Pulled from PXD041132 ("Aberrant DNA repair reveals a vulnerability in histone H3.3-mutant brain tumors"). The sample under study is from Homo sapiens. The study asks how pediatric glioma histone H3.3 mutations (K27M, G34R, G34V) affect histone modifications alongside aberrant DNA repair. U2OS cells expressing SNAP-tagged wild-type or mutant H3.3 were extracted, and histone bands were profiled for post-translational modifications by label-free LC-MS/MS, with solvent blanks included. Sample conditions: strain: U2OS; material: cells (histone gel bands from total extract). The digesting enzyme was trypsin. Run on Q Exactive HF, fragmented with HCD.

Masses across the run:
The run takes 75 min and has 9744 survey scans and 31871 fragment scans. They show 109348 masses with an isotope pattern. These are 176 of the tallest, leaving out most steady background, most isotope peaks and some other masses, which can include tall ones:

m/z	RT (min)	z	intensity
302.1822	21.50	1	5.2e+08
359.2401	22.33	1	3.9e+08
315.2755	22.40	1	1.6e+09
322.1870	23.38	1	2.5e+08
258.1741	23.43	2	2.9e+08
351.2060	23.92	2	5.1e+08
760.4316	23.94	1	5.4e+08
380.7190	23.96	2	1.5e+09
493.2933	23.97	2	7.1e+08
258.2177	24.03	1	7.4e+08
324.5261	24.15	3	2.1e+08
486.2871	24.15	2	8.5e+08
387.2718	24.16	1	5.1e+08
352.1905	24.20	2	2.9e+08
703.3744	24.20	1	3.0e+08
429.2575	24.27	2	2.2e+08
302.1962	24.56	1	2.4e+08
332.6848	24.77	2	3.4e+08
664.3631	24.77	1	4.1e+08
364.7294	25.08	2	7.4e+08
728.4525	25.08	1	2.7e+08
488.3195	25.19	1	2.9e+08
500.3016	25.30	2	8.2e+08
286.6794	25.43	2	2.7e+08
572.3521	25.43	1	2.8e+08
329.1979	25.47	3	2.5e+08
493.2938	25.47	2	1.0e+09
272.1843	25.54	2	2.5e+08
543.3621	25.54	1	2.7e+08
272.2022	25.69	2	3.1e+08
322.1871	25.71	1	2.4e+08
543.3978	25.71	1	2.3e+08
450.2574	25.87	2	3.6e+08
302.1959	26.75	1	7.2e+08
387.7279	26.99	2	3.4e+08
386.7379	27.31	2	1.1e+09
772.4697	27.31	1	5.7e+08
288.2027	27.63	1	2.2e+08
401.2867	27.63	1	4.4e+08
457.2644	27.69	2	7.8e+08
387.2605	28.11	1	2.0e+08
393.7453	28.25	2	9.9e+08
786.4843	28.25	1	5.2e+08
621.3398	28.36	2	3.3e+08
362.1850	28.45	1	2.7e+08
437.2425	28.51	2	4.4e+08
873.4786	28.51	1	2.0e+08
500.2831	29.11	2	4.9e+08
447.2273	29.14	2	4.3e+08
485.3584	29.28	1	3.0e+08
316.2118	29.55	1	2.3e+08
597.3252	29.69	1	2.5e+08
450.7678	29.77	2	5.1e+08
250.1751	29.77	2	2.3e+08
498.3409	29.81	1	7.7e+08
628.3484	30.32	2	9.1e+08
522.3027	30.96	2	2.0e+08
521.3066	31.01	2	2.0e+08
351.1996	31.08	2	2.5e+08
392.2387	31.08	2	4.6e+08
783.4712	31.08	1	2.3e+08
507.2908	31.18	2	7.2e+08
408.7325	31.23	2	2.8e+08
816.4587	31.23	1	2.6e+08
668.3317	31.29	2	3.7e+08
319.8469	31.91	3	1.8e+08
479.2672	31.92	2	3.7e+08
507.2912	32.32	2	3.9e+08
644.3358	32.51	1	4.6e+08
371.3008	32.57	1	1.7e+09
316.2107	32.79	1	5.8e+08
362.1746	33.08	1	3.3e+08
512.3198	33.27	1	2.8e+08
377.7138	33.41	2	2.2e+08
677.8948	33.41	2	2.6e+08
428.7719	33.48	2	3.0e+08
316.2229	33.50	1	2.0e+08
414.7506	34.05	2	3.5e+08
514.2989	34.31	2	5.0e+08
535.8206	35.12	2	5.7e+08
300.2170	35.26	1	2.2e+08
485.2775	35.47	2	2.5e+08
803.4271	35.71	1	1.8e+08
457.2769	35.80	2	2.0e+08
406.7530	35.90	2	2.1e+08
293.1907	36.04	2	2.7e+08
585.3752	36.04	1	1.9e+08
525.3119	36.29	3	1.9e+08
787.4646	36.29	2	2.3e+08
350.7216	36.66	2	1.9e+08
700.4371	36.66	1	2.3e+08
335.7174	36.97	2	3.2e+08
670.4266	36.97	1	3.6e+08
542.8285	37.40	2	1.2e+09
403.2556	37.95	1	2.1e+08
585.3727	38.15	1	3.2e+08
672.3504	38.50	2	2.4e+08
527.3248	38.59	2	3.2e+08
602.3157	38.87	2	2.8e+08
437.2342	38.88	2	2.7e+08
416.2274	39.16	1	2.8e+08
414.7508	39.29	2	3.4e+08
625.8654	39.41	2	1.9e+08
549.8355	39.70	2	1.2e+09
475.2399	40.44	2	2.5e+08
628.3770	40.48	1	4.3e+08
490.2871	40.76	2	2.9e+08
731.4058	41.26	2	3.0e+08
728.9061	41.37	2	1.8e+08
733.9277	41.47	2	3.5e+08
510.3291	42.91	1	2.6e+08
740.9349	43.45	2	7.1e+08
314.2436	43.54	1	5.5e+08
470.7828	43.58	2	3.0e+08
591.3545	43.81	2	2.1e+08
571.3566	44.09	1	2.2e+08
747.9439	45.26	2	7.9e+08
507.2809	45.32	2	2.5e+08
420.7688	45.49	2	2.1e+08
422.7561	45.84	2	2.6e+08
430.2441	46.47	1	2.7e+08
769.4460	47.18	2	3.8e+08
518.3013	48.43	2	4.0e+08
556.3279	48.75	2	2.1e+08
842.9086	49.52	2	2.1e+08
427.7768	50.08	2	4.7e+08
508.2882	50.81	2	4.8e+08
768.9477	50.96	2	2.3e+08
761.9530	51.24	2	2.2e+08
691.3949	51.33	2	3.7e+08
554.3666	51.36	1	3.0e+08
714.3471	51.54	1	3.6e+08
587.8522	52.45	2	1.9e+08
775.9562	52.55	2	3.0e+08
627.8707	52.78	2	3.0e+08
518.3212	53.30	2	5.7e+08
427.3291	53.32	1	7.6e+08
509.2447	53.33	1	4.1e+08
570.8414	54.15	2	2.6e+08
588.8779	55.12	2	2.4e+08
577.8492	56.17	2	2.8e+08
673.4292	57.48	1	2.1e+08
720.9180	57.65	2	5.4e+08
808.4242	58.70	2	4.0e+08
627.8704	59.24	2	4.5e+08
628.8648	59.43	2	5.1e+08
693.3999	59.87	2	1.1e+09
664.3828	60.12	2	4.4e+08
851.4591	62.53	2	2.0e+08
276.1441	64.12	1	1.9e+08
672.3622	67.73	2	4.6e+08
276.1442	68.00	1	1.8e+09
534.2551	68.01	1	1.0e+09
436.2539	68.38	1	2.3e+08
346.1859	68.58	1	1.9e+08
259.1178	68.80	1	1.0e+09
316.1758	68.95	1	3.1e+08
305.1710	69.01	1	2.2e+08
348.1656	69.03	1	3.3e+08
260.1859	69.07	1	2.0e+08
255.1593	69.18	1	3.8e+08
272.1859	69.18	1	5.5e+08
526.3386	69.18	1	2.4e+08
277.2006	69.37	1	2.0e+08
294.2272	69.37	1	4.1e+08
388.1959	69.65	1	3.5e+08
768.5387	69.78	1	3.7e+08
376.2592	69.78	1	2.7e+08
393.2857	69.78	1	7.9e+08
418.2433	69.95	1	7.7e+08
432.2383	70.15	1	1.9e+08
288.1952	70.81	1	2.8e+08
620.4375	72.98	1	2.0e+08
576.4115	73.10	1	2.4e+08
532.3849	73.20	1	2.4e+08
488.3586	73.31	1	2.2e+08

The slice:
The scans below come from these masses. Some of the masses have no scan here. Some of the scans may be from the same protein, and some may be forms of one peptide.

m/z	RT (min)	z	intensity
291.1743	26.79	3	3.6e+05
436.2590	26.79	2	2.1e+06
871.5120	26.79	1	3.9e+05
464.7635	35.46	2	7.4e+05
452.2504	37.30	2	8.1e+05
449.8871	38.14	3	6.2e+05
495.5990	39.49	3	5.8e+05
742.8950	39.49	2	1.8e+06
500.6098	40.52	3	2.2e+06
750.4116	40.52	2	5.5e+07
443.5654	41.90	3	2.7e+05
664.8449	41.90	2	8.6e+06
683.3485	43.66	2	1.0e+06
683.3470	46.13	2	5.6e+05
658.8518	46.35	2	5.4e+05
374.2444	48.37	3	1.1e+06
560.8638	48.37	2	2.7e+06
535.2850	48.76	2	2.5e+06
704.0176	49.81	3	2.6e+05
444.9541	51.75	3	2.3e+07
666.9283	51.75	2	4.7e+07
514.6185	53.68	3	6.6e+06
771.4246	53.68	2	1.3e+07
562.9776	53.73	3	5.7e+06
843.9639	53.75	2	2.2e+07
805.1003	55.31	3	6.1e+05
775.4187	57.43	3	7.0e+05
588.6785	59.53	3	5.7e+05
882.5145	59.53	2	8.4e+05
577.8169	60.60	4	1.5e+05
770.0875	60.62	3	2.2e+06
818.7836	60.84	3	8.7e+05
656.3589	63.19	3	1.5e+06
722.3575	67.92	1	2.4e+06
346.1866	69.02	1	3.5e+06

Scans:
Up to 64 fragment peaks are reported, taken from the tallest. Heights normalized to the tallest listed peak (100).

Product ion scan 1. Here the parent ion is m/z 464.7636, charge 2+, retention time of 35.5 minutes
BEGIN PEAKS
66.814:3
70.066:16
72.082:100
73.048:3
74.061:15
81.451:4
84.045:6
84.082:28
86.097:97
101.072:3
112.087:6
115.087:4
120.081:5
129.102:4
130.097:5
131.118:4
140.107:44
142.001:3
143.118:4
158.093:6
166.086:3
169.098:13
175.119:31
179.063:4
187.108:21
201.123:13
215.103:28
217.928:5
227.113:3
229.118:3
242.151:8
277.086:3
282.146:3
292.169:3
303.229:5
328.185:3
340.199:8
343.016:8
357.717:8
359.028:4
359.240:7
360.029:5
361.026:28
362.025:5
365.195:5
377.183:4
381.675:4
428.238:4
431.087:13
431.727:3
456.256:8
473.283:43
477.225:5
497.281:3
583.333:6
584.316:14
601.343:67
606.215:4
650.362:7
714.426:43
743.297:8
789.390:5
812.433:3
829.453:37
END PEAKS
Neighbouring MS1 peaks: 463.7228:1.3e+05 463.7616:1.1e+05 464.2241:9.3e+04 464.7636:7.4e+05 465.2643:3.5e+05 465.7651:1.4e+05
Explained peaks: imm(V) 72.082, imm(Q-NH3) 84.045, imm(L/I) 86.097, imm(Q) 101.072, imm(R-NH3) 112.087, y1-NH3 158.093, y1 175.119, a2 187.108, int. DI-CO 201.123, b2 215.103, int. DI 229.118, int. IQ 242.151, b3 328.185, y5^2 357.717, y2 359.240, p-NH3^2 456.256, y3 473.283, y4-H2O 583.333, y4-NH3 584.316, y4 601.343, y5 714.426, y6-NH3 812.433, y6 829.453
Call: VDIQNK[+56.0262]R
ID confidence: 90%

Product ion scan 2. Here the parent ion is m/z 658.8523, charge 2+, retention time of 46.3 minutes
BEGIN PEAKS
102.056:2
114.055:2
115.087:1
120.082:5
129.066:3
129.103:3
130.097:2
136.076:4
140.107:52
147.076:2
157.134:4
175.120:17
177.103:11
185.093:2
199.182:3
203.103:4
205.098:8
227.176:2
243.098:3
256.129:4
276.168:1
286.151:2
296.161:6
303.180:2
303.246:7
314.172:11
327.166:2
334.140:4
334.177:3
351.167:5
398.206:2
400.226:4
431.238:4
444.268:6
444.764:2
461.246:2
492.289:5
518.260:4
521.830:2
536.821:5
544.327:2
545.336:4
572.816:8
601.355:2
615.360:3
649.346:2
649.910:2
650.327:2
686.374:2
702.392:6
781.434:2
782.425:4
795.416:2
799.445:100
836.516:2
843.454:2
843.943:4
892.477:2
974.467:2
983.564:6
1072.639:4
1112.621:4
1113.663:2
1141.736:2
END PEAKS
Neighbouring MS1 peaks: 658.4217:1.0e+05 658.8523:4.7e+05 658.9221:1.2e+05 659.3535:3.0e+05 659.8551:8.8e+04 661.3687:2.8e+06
Explained peaks: imm(E) 102.056, imm(F) 120.082, y1 175.120, a2 177.103, int. PS 185.093, b2 205.098, int. PSA 256.129, y2-NH3 286.151, int. EK[+56.0262]-H2O 296.161, y2 303.180, int. EK[+56.0262] 314.172, b3 334.140, y7^2 400.226, y3 431.238, y8^2 492.289, b4 518.260, y4 544.327, y5 615.360, y6 702.392, y7-H2O 781.434, y7-NH3 782.425, y7 799.445, y8 983.564, y9 1112.621
Call: GFEK[+56.0262]PSAIQQR
ID confidence: 90%

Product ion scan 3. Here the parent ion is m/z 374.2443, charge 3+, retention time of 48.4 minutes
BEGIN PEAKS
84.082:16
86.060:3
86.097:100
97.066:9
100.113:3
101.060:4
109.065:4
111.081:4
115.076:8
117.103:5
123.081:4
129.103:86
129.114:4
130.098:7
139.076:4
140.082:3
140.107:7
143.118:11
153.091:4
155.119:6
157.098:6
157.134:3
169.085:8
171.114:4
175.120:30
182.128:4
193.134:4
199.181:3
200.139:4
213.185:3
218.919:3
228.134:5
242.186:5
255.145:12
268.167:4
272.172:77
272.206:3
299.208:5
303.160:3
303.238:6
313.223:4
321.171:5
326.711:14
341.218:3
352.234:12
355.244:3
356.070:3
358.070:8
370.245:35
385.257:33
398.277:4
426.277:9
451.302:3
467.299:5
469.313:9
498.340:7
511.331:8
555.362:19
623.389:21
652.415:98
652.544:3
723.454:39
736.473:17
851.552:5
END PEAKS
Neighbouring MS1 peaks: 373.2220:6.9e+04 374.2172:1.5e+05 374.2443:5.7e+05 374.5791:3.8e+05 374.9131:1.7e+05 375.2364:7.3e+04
Explained peaks: imm(K-NH3) 84.082, imm(L/I) 86.097, a2 129.103, imm(R) 129.114, int. GL-CO 143.118, b2 157.098, int. GL 171.114, y1 175.120, y3^2 193.134, int. KA 200.139, a3 242.186, y2-NH3 255.145, int. PGI 268.167, y2 272.172, int. GLK 299.208, int. LKA 313.223, y6^2 326.711, int. GLKA 370.245, y3 385.257, b4 398.277, y8^2 426.277, b5-H2O 451.302, b5 469.313, y4 498.340, y10^2 511.331, y5 555.362, b7 623.389, y6 652.415, y7 723.454, b8 736.473, y8 851.552
Call: VGLKAPGIIPR
ID confidence: 99%

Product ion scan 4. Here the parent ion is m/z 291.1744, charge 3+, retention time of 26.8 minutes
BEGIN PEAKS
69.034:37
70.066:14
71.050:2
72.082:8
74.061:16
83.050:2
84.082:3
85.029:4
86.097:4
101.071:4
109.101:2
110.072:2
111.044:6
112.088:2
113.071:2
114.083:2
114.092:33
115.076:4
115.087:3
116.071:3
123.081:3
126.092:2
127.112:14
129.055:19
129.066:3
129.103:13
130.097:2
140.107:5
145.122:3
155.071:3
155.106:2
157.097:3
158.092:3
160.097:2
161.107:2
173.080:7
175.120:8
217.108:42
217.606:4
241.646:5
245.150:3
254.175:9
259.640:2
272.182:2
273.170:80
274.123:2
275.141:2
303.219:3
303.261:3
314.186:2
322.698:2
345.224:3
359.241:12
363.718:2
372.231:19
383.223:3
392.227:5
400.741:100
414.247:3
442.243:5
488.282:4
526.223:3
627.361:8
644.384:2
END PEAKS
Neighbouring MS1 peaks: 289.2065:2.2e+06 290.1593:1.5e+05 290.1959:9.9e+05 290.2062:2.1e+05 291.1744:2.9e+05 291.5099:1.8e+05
Explained peaks: imm(V) 72.082, a2 101.071, imm(R-NH3) 112.088, b2 129.066, y1-NH3 158.092, y1 175.120, y4-NH3^2 314.186, y4^2 322.698, y2 359.241, y5-NH3^2 363.718, y5^2 372.231, y6-NH3^2 392.227, y6^2 400.741, int. GVRE 442.243, y3 488.282, y4-NH3 627.361, y4 644.384
Call: AGVREK[+56.0262]R
ID confidence: 90%

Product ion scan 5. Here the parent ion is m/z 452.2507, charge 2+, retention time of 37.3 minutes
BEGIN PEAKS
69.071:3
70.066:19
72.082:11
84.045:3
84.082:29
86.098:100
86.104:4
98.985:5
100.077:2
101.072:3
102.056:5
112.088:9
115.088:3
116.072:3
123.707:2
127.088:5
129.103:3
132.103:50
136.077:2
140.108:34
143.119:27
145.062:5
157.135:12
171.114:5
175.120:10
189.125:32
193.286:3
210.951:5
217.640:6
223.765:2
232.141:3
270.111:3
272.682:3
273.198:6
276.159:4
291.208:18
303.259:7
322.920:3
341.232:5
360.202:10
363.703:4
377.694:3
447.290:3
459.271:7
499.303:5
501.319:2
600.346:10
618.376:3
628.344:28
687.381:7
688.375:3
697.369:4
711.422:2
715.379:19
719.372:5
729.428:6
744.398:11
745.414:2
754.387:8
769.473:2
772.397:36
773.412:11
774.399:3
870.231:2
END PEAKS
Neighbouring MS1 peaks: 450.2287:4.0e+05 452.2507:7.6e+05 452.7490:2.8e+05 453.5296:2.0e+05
Explained peaks: imm(E-H2O) 84.045, imm(L/I) 86.098, imm(E) 102.056, imm(R-NH3) 112.088, y1 132.103, int. SG 145.062, a2 157.135, y2-H2O 171.114, y2 189.125, y3 276.159, b3 341.232, b8-H2O^2 377.694, b5 499.303, a6 600.346, b6 628.344, a7 687.381, b7-H2O 697.369, b7 715.379, y7 719.372, b8-H2O 754.387, b8 772.397
Call: ALRASESGI
ID confidence: 99%

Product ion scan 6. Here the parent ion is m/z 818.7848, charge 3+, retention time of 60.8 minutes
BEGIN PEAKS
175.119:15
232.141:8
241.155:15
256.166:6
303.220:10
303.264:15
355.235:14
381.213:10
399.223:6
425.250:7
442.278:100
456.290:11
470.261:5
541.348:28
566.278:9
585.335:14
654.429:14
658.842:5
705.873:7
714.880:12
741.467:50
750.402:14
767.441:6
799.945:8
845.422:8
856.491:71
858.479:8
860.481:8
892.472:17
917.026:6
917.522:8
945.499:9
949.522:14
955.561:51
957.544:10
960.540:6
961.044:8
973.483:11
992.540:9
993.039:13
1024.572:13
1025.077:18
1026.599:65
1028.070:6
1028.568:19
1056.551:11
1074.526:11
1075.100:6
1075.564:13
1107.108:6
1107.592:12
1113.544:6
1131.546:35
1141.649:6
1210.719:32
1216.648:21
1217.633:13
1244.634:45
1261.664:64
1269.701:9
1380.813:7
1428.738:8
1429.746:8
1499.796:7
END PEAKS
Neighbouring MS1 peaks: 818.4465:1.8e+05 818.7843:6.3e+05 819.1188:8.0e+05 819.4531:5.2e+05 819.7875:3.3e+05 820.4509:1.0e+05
Explained peaks: y1 175.119, y2 232.141, y4-NH3 425.250, y4 442.278, b4 456.290, y5 541.348, b5 585.335, y6 654.429, b12-H2O^2 705.873, b12^2 714.880, y7 741.467, b13^2 750.402, b14^2 799.945, y8 856.491, y9 955.561, y10 1026.599, b12 1428.738, b12 isotope 1429.746, b13 1499.796
Call: ISVREPM[+15.9949]QTGIK[+72.0211]AVDSLVPIGR
ID confidence: 65%

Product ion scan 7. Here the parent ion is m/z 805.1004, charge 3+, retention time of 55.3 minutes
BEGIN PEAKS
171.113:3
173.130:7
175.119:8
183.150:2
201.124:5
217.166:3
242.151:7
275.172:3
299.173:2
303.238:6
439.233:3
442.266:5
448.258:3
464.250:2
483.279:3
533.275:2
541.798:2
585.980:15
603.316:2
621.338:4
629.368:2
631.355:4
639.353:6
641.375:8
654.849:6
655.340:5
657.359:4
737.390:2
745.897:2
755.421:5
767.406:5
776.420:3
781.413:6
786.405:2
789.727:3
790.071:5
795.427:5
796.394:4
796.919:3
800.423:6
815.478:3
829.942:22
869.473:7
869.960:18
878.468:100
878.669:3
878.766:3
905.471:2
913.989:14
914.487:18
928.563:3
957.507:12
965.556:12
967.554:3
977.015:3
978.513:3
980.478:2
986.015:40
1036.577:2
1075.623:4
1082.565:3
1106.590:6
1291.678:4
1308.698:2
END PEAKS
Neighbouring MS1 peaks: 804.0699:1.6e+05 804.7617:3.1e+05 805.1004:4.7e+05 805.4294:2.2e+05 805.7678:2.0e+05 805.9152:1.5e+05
Explained peaks: int. LG 171.113, a2 173.130, y1 175.119, b2 201.124, int. GK[+56.0262] 242.151, int. GK[+56.0262]G 299.173, b4 442.266, int. PPGPV 448.258, y9-NH3^2 533.275, y9^2 541.798, a7 629.368, b7-H2O 639.353, y11^2 654.849, b7 657.359, b8-NH3 737.390, y14^2 781.413, y15^2 829.942, y16-H2O^2 869.473, y16-NH3^2 869.960, y16^2 878.468, y17-NH3^2 905.471, y17^2 913.989, y17^2 isotope 914.487, y18^2 957.507, y19-H2O^2 977.015, y19^2 986.015, y9 1082.565, y21^2 1106.590, y11-NH3 1291.678, y11 1308.698
Call: SLGK[+56.0262]GSAPPGPVPEGSIRIYSMR selected as M+1
ID confidence: 40%

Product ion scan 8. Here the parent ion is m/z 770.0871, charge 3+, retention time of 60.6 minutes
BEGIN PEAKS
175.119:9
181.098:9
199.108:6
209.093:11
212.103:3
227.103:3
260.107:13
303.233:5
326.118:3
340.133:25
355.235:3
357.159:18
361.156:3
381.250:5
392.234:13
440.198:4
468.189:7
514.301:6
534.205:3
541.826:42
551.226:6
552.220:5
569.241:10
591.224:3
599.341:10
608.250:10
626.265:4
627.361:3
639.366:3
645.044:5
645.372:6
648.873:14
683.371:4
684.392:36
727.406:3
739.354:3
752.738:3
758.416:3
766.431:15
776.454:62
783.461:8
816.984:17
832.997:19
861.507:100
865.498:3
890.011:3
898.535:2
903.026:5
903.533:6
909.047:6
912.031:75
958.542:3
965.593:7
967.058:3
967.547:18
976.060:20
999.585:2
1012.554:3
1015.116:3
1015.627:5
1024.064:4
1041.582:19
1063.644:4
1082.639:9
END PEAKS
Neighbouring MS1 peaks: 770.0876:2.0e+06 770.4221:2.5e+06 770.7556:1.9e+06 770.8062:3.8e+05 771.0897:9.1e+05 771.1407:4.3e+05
Explained peaks: y1 175.119, a2 199.108, b2-H2O 209.093, b2 227.103, int. MQ 260.107, b3-H2O 340.133, int. GIK[+56.0262] 355.235, int. PMQ 357.159, int. MQT 361.156, y7^2 392.234, b4-H2O 468.189, y10^2 541.826, b5-H2O 569.241, y11^2 599.341, b6-H2O 626.265, y12^2 648.873, y13^2 684.392, y7-NH3 766.431, y14^2 776.454, y7 783.461, y15^2 832.997, y16^2 861.507, y8-NH3 865.498, y17-H2O^2 903.026, y17-H2O^2 isotope 903.533, y17^2 912.031, y18-H2O^2 967.058, y18-NH3^2 967.547, y18^2 976.060, y19^2 1041.582, y10 1082.639
Call: EPMQTGIK[+56.0262]AVDSLVPIGRGQR
ID confidence: 90%

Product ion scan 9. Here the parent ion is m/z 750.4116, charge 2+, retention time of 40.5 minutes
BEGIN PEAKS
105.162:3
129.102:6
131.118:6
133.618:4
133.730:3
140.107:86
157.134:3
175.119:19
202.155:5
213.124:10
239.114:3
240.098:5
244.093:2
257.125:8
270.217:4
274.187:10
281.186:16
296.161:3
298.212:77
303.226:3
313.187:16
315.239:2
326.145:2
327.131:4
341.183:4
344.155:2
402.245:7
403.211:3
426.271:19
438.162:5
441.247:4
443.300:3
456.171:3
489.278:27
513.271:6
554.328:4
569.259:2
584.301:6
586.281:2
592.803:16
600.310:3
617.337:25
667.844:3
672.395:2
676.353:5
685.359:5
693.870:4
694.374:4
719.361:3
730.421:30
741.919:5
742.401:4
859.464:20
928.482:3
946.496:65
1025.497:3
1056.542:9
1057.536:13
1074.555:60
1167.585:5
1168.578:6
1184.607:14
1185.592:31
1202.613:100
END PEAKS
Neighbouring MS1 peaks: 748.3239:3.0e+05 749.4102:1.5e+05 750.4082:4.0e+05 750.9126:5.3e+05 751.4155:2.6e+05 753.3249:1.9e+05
Explained peaks: y1 175.119, int. QQ 257.125, a2 270.217, y2 274.187, b2-NH3 281.186, b2 298.212, int. K[+56.0262]Q 313.187, int. QQS-H2O 326.145, int. QQS 344.155, y3 402.245, b3 426.271, int. K[+56.0262]QQ 441.247, y4 489.278, b4 554.328, y10-H2O^2 592.803, y5-NH3 600.310, y5 617.337, y11-NH3^2 685.359, y11^2 693.870, y11^2 isotope 694.374, y6 730.421, y7 859.464, y8-H2O 928.482, y8 946.496, y9-H2O 1056.542, y9-NH3 1057.536, y9 1074.555, y10-H2O 1184.607, y10-NH3 1185.592, y10 1202.613
Call: LK[+56.0262]QQSELQSQVR
ID confidence: 90%

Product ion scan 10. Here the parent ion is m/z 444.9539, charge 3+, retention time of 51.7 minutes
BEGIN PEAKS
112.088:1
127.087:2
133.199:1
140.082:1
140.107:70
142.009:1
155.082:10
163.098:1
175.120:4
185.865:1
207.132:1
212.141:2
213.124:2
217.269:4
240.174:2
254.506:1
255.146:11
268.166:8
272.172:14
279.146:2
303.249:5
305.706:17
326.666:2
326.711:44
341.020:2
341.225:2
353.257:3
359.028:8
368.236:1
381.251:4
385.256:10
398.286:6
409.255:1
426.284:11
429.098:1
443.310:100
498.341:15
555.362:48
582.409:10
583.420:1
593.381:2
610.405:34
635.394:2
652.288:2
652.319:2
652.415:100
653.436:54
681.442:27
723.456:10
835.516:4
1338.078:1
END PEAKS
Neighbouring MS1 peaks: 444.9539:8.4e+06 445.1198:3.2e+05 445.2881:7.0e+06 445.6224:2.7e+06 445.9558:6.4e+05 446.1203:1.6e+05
Compared with scan 3, this peptide measures about 212.13 Da heavier. The peaks in common include scan 3's y1, y2, y3, y4, y5, y6, y6^2 and y7. Shifted by that mass: scan 3's b4 to 610.405 (b5 here), b5 to 681.442 (b6 here), b7 to 835.516 (b8 here).
Explained peaks: imm(R-NH3) 112.088, int. PG-CO 127.087, int. PG 155.082, y1 175.120, y2-NH3 255.146, int. PGI 268.166, y2 272.172, b5^2 305.706, y6^2 326.711, b6^2 341.225, int. PGII 381.251, y3 385.256, a4 398.286, b4-NH3 409.255, b4 426.284, y4 498.341, y5 555.362, a5 582.409, b5-NH3 593.381, b5 610.405, y6-NH3 635.394, y6 652.415, b6 681.442, y7 723.456, b8 835.516
Call: RVGLK[+56.0262]APGIIPR
ID confidence: 90%

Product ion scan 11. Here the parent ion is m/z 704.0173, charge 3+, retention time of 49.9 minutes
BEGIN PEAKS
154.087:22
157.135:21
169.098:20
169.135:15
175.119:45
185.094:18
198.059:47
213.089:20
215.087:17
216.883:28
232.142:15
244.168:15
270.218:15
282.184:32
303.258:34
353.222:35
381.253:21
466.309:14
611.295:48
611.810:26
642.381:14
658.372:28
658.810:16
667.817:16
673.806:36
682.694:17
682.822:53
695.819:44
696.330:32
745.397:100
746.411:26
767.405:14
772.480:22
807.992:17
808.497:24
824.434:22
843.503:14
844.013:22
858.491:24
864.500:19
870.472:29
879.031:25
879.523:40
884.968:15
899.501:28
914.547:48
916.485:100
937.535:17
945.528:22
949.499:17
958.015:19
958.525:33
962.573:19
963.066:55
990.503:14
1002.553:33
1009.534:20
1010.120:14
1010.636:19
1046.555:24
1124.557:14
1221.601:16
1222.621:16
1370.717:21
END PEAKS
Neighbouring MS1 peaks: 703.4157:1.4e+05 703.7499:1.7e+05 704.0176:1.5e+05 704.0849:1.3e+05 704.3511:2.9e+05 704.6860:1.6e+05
Explained peaks: y1 175.119, b2-CH4SO 215.087, y5 658.372, p-CH4SO^3 682.694, y6 745.397, y13^2 767.405, y14^2 824.434, y7 858.491, y15^2 916.485, y8 945.528, y9 1002.553
Call: M[+15.9949]MK[+56.0262]NRPFMGSISQQNIR
ID confidence: 45%
Close rivals: MM[+15.9949]K[+56.0262]NRPFMGSISQQNIR (confidence 40%)
These differ only in where the modification sits.

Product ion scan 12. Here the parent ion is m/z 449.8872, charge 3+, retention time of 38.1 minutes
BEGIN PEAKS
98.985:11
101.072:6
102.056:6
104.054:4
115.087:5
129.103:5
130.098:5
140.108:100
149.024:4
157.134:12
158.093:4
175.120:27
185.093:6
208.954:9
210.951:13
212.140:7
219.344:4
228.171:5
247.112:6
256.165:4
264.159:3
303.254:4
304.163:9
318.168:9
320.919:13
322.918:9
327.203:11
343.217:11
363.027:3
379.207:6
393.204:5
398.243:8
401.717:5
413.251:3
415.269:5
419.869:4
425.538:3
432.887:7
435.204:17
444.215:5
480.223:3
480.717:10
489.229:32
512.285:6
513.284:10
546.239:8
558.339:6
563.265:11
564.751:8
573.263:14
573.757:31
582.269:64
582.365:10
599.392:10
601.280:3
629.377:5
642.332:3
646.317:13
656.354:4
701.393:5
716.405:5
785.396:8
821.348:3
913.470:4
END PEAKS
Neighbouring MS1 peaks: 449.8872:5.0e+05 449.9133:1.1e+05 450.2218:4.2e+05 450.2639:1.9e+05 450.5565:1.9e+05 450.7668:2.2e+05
Explained peaks: imm(Q) 101.072, imm(E) 102.056, imm(M) 104.054, a1 157.134, y1-NH3 158.093, y1 175.120, b3^2 264.159, y2 304.163, a2 343.217, b5^2 393.204, y3 435.204, p-NH3^3 444.215, y7-H2O^2 480.223, y7-NH3^2 480.717, y7^2 489.229, y4-NH3 546.239, y4 563.265, y8-H2O^2 573.263, y8-NH3^2 573.757, y8^2 582.269, b4 656.354, b5 785.396, y6 821.348
Call: K[+56.0262]WREEQMER
ID confidence: 80%
Close rivals: [+56.0262]-KWREEQMER (confidence 10%)
These differ only in where the modification sits.

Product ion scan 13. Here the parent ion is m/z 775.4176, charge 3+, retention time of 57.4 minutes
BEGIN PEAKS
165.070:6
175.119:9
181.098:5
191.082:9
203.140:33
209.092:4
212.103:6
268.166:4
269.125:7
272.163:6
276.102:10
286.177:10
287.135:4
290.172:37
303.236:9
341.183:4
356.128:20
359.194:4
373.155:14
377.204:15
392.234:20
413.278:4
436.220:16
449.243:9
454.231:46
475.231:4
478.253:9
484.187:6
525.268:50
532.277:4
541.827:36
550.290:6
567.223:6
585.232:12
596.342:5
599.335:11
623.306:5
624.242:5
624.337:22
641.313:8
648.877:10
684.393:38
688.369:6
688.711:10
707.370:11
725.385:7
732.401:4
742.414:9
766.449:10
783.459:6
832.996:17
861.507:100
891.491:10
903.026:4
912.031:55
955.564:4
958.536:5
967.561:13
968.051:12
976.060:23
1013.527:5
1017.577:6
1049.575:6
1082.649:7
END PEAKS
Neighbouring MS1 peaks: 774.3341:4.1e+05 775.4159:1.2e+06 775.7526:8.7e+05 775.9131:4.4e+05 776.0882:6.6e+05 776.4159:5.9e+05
Compared with scan 8, this peptide measures about 15.99 Da heavier. Recurring here: that scan's y10^2, y11^2, y12^2, y13^2, y15^2, y16^2, y17^2 and y18^2. Shifted by that mass, divided by the ion's charge: that scan's y19^2 to 1049.575.
Explained peaks: y1 175.119, b2-H2O 209.092, int. PIG 268.166, int. QTG-H2O 269.125, int. TGI 272.163, int. M[+15.9949]Q 276.102, int. QTG 287.135, b3-H2O 356.128, int. PM[+15.9949]Q 373.155, y7^2 392.234, b4-H2O 484.187, y10^2 541.827, b5-H2O 585.232, y11^2 599.335, y12^2 648.877, y13^2 684.393, y20^3 732.401, y7 783.459, y15^2 832.996, y16^2 861.507, y17-H2O^2 903.026, y17^2 912.031, y18^2 976.060, y19-CH4SO^2 1017.577, y19^2 1049.575, y10 1082.649
Call: EPM[+15.9949]QTGIK[+56.0262]AVDSLVPIGRGQR
ID confidence: 90%

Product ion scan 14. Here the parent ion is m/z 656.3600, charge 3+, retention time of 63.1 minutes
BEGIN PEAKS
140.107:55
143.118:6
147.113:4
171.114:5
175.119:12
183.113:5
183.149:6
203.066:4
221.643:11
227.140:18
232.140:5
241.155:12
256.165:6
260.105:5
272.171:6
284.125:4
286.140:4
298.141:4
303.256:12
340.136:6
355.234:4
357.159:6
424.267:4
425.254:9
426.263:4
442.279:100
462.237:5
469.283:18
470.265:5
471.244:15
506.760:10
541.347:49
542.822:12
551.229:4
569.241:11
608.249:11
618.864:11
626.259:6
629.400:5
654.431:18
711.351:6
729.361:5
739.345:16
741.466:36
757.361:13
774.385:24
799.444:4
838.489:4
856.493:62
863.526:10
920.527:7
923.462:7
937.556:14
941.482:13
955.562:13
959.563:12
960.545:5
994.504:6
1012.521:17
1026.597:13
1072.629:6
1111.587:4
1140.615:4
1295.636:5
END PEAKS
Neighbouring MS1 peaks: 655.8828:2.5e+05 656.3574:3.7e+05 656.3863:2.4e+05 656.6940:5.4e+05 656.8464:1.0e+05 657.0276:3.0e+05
Against scan 8, this peptide measures about 341.18 Da lighter. Recurring here: that scan's y1. Shifted by that mass, divided by the ion's charge: scan 8's y7 to 442.279 (y4 here), y7^2 to 221.643 (y4^2 here), y10 to 741.466 (y7 here).
Explained peaks: int. GI-CO 143.118, int. GI 171.114, y1 175.119, int. DS 203.066, y4^2 221.643, y2 232.140, int. K[+56.0262]A 256.165, int. MQ 260.105, int. AVD 286.140, b3-H2O 340.136, int. GIK[+56.0262] 355.234, int. PMQ 357.159, y4-H2O 424.267, y4-NH3 425.254, y4 442.279, b8-H2O^2 462.237, y9-H2O^2 469.283, int. K[+56.0262]AVD 470.265, b8^2 471.244, b9^2 506.760, y5 541.347, b5-H2O 569.241, b6-H2O 626.259, y6 654.431, a7 729.361, b7-H2O 739.345, y7 741.466, b7 757.361, y8-H2O 838.489, y8 856.493, b8-H2O 923.462, y9-H2O 937.556, b8 941.482, y9 955.562, b9-H2O 994.504, b9 1012.521, y10 1026.597, b10 1111.587, b12-H2O 1295.636
Call: EPMQTGIK[+56.0262]AVDSLVPIGR
ID confidence: 90%

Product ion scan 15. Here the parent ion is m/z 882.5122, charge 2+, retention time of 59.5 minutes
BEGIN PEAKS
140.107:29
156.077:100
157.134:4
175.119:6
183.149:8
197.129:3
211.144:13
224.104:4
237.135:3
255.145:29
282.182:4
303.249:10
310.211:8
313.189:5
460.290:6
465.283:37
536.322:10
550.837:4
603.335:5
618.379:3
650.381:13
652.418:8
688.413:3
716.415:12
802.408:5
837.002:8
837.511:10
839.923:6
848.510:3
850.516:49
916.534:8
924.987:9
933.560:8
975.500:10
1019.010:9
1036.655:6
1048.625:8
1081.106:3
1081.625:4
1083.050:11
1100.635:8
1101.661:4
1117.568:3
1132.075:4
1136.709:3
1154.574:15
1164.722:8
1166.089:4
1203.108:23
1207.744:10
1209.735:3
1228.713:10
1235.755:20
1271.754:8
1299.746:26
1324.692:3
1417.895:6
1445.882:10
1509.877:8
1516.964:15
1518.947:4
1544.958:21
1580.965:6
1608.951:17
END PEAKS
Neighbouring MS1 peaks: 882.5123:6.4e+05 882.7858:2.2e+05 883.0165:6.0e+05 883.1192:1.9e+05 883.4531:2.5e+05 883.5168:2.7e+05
Explained peaks: y1 156.077, int. PL-CO 183.149, int. PL 211.144, y2-H2O 237.135, y2 255.145, int. APL 282.182, int. PLV 310.211, int. K[+56.0262]Q 313.189, y4 465.283, y5 536.322, b9^2 550.837, b5 603.335, b11^2 650.381, b6-CH4SO 652.418, b6 716.415, y7 848.510, p-CH4SO^2 850.516, b8 916.534, b9-CH4SO 1036.655, y9 1048.625, b9 1100.635, b10 1228.713, b11-CH4SO 1235.755, a11 1271.754, b11 1299.746, b13-CH4SO 1445.882, b13 1509.877, b14-CH4SO 1544.958, a14 1580.965, b14 1608.951
Call: M[+15.9949]RSVLISLK[+56.0262]QAPLVH
ID confidence: 90%

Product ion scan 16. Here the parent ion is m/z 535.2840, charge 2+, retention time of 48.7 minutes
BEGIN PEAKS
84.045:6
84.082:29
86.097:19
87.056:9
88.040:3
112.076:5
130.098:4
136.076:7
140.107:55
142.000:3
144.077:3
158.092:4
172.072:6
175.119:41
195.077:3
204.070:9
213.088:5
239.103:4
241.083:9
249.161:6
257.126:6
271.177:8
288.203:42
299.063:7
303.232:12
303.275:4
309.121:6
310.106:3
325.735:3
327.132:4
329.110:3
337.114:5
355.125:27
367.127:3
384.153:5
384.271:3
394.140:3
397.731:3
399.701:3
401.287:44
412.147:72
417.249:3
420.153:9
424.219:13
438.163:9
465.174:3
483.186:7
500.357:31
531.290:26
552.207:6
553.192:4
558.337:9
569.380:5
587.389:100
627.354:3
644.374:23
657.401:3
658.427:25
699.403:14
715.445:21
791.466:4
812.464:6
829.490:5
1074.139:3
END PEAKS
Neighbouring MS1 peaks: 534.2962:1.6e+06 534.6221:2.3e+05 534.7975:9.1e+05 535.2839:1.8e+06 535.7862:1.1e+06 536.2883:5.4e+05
Explained peaks: a1 84.045, imm(L/I) 86.097, imm(N) 87.056, int. NG-CO 144.077, y1-NH3 158.092, int. NG 172.072, y1 175.119, a2 213.088, b2 241.083, y2-NH3 271.177, y2 288.203, a3 327.132, b3-H2O 337.114, b3 355.125, a4 384.153, b4-H2O 394.140, y3 401.287, b4 412.147, b5-H2O 465.174, b5 483.186, y4 500.357, b6-H2O 552.207, b6-NH3 553.192, y5-H2O 569.380, y5 587.389, y6 658.427, y7 715.445, y8-NH3 812.464, y8 829.490
Call: [-17.0265]-QENGASVILR
ID confidence: 99%

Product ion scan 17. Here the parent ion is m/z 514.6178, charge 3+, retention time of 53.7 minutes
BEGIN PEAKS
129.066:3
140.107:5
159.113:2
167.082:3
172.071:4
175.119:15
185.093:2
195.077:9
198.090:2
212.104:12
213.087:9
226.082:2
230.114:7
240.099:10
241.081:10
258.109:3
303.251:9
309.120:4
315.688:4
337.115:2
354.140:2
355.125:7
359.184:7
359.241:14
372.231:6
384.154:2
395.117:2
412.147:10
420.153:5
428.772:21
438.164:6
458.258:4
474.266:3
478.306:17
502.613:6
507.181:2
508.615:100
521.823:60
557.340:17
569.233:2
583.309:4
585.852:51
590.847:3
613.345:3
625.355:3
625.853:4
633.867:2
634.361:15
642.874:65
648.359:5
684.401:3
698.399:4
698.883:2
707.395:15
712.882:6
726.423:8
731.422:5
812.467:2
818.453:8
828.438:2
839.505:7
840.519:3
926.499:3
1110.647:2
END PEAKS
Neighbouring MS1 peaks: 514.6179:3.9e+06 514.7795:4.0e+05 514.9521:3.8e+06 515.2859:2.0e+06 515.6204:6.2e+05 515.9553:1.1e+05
Explained peaks: int. GA 129.066, int. NG 172.071, y1 175.119, a2 230.114, b2-H2O 240.099, b2-NH3 241.081, b2 258.109, y5^2 315.688, b3-H2O 354.140, b3-NH3 355.125, y3 359.241, y6^2 372.231, b4-NH3 412.147, y7^2 428.772, y4 474.266, y8^2 478.306, p-H2O^3 508.615, y9^2 521.823, y10^2 557.340, b6-H2O 569.233, y11^2 585.852, y5-NH3 613.345, y12-H2O^2 633.867, y12-NH3^2 634.361, y12^2 642.874, y13-NH3^2 698.883, y13^2 707.395, y6-NH3 726.423, y7-NH3 839.505
Call: QENGASVILRDIAR
ID confidence: 99%

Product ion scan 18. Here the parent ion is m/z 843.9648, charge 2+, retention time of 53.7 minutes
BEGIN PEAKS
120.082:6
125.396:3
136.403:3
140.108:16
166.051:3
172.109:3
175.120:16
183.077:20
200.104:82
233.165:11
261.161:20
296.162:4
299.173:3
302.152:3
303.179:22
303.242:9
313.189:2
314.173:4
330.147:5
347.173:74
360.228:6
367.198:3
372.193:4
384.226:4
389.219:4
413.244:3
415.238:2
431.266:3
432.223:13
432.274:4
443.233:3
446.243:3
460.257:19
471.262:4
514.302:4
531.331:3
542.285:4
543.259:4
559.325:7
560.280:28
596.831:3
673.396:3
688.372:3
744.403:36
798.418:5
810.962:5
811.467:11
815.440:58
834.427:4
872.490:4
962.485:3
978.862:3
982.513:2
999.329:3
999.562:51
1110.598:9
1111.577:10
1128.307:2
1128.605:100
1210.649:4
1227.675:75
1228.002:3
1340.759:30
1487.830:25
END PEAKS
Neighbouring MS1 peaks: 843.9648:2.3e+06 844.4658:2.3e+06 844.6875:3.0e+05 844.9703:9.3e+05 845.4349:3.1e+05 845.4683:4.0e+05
Explained peaks: imm(F) 120.082, a2 172.109, y1 175.120, b2-NH3 183.077, b2 200.104, int. FL-CO 233.165, int. FL 261.161, int. EK[+56.0262]-H2O 296.162, y2 303.179, int. K[+56.0262]Q 313.189, int. EK[+56.0262] 314.173, b3-NH3 330.147, b3 347.173, int. FLV 360.228, int. AK[+56.0262]Q 384.226, int. QFL 389.219, int. VEK[+56.0262] 413.244, y3 432.223, b4-NH3 443.233, b4 460.257, a5 531.331, y4-NH3 543.259, b5 559.325, y4 560.280, b6 688.372, y5 744.403, y6-NH3 798.418, y6 815.440, b7 872.490, y7 999.562, y8-NH3 1111.577, y8 1128.605, y9-NH3 1210.649, y9 1227.675, y10 1340.759, y11 1487.830
Call: AQFLVEK[+56.0262]AK[+56.0262]QEQR
ID confidence: 90%

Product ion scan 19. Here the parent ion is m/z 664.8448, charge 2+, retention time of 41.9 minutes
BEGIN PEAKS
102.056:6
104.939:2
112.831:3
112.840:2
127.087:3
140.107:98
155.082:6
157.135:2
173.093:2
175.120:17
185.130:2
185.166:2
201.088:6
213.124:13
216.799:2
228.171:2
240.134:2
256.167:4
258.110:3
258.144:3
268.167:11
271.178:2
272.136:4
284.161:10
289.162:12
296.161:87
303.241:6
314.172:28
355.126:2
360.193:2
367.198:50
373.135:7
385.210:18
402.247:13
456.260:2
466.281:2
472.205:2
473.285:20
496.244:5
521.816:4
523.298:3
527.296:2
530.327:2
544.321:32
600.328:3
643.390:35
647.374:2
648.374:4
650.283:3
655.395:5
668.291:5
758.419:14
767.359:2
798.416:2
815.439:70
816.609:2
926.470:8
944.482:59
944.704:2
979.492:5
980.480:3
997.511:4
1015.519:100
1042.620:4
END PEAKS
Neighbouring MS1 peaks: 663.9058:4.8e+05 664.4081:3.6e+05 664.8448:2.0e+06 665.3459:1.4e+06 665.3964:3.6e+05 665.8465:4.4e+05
Explained peaks: a1 102.056, int. AL-CO 157.135, int. AE-CO 173.093, y1 175.120, int. AL 185.130, int. AE 201.088, int. K[+56.0262]A-CO 228.171, int. K[+56.0262]A 256.167, int. AEG 258.110, y2-NH3 272.136, y2 289.162, b2-H2O 296.161, b2 314.172, b3-H2O 367.198, int. AEGD 373.135, b3 385.210, y3 402.247, y4-NH3 456.260, y4 473.285, b4-H2O 496.244, y5-NH3 527.296, y5 544.321, y11^2 600.328, y6 643.390, b6-H2O 668.291, y7 758.419, b7-H2O 767.359, y8-NH3 798.416, y8 815.439, y9-H2O 926.470, y9 944.482, y10-H2O 997.511, y10 1015.519
Call: EK[+56.0262]AEGDVAALNR
ID confidence: 90%

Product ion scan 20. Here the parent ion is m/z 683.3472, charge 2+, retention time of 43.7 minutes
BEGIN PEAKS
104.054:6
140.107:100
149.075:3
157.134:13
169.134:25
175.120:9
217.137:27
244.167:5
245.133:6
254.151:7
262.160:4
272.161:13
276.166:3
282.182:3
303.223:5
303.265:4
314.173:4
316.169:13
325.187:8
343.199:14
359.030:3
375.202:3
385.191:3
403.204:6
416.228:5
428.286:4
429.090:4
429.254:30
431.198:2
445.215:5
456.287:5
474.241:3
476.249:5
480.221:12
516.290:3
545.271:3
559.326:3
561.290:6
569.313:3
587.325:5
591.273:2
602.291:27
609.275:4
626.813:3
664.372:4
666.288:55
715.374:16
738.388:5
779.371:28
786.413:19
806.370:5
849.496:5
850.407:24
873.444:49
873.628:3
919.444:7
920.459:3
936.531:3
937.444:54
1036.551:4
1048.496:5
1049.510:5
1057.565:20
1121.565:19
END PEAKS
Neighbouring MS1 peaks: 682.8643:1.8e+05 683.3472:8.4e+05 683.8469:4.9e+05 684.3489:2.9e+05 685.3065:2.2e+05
Explained peaks: imm(M) 104.054, y1 175.120, a2 217.137, int. K[+56.0262]S-CO 244.167, b2 245.133, int. K[+56.0262]S-H2O 254.151, int. K[+56.0262]S 272.161, y2 276.166, int. MK[+56.0262] 316.169, int. K[+56.0262]SA-H2O 325.187, int. K[+56.0262]SA 343.199, int. MK[+56.0262]S-H2O 385.191, int. MK[+56.0262]S 403.204, y4-CH4SO 416.228, b3 429.254, int. K[+56.0262]SAI 456.287, int. MK[+56.0262]SA 474.241, y4 480.221, b4 516.290, y5-CH4SO 545.271, a5 559.326, y10^2 561.290, b5-H2O 569.313, b5 587.325, y6-CH4SO 602.291, y5 609.275, y11^2 626.813, y6 666.288, y7-CH4SO 715.374, y7 779.371, y8-CH4SO 786.413, y8 850.407, y9-CH4SO 873.444, y9-H2O 919.444, y9 937.444, y10-CH4SO 1057.565, y10 1121.565
Call: LMK[+56.0262]SAIGEGM[+15.9949]TR
ID confidence: 90%

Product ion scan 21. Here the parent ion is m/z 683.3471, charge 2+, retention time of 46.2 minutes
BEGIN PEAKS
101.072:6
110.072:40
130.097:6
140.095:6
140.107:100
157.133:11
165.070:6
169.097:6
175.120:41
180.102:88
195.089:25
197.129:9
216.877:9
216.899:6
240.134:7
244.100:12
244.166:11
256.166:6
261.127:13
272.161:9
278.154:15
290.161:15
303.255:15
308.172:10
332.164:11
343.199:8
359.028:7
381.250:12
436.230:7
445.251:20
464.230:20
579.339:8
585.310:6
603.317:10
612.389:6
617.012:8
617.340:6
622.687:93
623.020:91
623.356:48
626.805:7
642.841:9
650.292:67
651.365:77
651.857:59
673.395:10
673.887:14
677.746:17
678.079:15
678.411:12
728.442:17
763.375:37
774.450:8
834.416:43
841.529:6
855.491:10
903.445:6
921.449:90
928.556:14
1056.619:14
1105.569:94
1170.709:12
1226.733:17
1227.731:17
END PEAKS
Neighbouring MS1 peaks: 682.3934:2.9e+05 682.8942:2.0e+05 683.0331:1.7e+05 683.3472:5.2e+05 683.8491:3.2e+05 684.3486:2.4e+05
Explained peaks: y1 175.120, b2-CH4SO 197.129, b2 261.127, int. SAI 272.161, int. K[+56.0262]SA 343.199, b3-CH4SO 381.250, b3 445.251, y4 464.230, b5-H2O 585.310, b5 603.317, y11^2 626.805, y6 650.292, y7 763.375, y8 834.416, y9-H2O 903.445, y9 921.449, y10 1105.569
Call: LM[+15.9949]K[+56.0262]SAIGEGMTR
ID confidence: 90%

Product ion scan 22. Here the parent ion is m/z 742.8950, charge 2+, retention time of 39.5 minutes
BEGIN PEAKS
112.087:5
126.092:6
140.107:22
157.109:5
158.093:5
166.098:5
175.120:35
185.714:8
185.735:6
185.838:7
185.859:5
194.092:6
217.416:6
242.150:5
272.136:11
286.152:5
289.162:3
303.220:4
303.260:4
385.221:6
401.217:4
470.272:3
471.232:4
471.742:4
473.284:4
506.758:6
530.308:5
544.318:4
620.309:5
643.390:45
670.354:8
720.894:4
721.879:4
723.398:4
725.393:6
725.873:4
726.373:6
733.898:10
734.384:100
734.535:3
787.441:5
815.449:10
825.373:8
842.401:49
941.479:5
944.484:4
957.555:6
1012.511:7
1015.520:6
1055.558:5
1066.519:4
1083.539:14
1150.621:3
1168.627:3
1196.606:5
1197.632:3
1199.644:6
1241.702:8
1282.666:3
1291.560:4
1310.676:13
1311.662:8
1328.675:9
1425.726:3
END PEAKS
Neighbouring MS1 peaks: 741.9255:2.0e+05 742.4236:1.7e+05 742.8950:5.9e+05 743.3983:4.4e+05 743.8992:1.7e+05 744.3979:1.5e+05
Against scan 19, the neutral mass is about 156.10 Da heavier. Shared peaks include that scan's y1, y2, y4, y5, y6, y8, y9 and y10. Moved by the same mass: that scan's b2 to 470.272 (b3 here).
Explained peaks: imm(R-NH3) 112.087, y1-H2O 157.109, y1-NH3 158.093, y1 175.120, int. VAA 242.150, y2-NH3 272.136, b2 286.152, y2 289.162, y3-NH3 385.221, b3 470.272, b8^2 471.232, y4 473.284, b9^2 506.758, y5 544.318, y6 643.390, b5 670.354, p-H2O^2 733.898, p-NH3^2 734.384, y8 815.449, b7-NH3 825.373, b7 842.401, b8 941.479, y9 944.484, b9 1012.511, y10 1015.520, a10 1055.558, b10-NH3 1066.519, b10 1083.539, y11 1199.644, b12 1310.676, y12-NH3 1311.662, y12 1328.675
Call: REK[+56.0262]AEGDVAALNR
ID confidence: 90%

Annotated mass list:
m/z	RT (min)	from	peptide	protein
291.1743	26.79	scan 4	AGVREK[+56.0262]R	BYSL
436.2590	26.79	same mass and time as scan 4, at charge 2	AGVREK[+56.0262]R	BYSL
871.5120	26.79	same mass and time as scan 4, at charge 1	AGVREK[+56.0262]R	BYSL
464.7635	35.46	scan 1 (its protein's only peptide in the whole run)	VDIQNK[+56.0262]R	PURA (rests on one peptide)
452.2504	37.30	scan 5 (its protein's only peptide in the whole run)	ALRASESGI	ADGRE5 (rests on one peptide)
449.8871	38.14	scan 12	K[+56.0262]WREEQMER (site uncertain)	CLTA
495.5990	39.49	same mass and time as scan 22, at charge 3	REK[+56.0262]AEGDVAALNR	TPM4
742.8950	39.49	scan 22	REK[+56.0262]AEGDVAALNR	TPM4
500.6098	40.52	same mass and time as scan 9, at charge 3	LK[+56.0262]QQSELQSQVR	LASP1
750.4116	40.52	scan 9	LK[+56.0262]QQSELQSQVR	LASP1
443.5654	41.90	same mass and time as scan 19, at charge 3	EK[+56.0262]AEGDVAALNR	TPM4
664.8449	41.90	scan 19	EK[+56.0262]AEGDVAALNR	TPM4
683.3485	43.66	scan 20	LMK[+56.0262]SAIGEGM[+15.9949]TR	ATP6V1B2 (or a close relative)
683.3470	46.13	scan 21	LM[+15.9949]K[+56.0262]SAIGEGMTR	ATP6V1B2 (or a close relative)
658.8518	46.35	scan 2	GFEK[+56.0262]PSAIQQR	EIF4A1 (or a close relative)
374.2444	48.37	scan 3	VGLKAPGIIPR	ATP5F1A
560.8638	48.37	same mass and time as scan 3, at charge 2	VGLKAPGIIPR	ATP5F1A
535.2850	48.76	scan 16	[-17.0265]-QENGASVILR	EEF1D
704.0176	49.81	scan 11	M[+15.9949]MK[+56.0262]NRPFMGSISQQNIR (site uncertain)	PIH1D1
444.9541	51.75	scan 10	RVGLK[+56.0262]APGIIPR	ATP5F1A
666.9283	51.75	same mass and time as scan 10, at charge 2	RVGLK[+56.0262]APGIIPR	ATP5F1A
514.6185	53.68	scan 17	QENGASVILRDIAR	EEF1D
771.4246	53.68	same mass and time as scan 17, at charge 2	QENGASVILRDIAR	EEF1D
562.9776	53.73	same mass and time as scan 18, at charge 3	AQFLVEK[+56.0262]AK[+56.0262]QEQR	PHB2
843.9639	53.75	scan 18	AQFLVEK[+56.0262]AK[+56.0262]QEQR	PHB2
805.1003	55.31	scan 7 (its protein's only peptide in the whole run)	SLGK[+56.0262]GSAPPGPVPEGSIRIYSMR selected as M+1 (only a guess)	GSTO1, if the peptide is right (rests on one peptide)
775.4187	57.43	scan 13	EPM[+15.9949]QTGIK[+56.0262]AVDSLVPIGRGQR	ATP5F1A
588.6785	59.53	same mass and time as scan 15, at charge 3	M[+15.9949]RSVLISLK[+56.0262]QAPLVH	CLTA
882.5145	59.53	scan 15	M[+15.9949]RSVLISLK[+56.0262]QAPLVH	CLTA
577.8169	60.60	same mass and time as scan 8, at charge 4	EPMQTGIK[+56.0262]AVDSLVPIGRGQR	ATP5F1A
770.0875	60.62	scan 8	EPMQTGIK[+56.0262]AVDSLVPIGRGQR	ATP5F1A
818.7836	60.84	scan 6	ISVREPM[+15.9949]QTGIK[+72.0211]AVDSLVPIGR (uncertain)	ATP5F1A, if the peptide is right
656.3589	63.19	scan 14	EPMQTGIK[+56.0262]AVDSLVPIGR	ATP5F1A
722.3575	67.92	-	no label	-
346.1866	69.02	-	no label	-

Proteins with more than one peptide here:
- Scans 3, 8, 10, 13 and 14: 4 peptides of ATP synthase F(1) complex subunit alpha, mitochondrial (ATP5F1A, P25705). These scans cover residues 171-182 and 187-207 of its 553 residues. Scan 6 may belong here too.
- Scans 12 and 15: 2 peptides of Clathrin light chain A (CLTA, P09496). These scans cover residues 112-120 and 234-248 of its 248 residues.
- Scans 16 and 17: 2 peptides of Elongation factor 1-delta (EEF1D, P29692). These scans cover residues 39-52 of its 281 residues.
- Scans 19 and 22: 2 peptides of Tropomyosin alpha-4 chain (TPM4, P67936). These scans cover residues 42-54 of its 248 residues.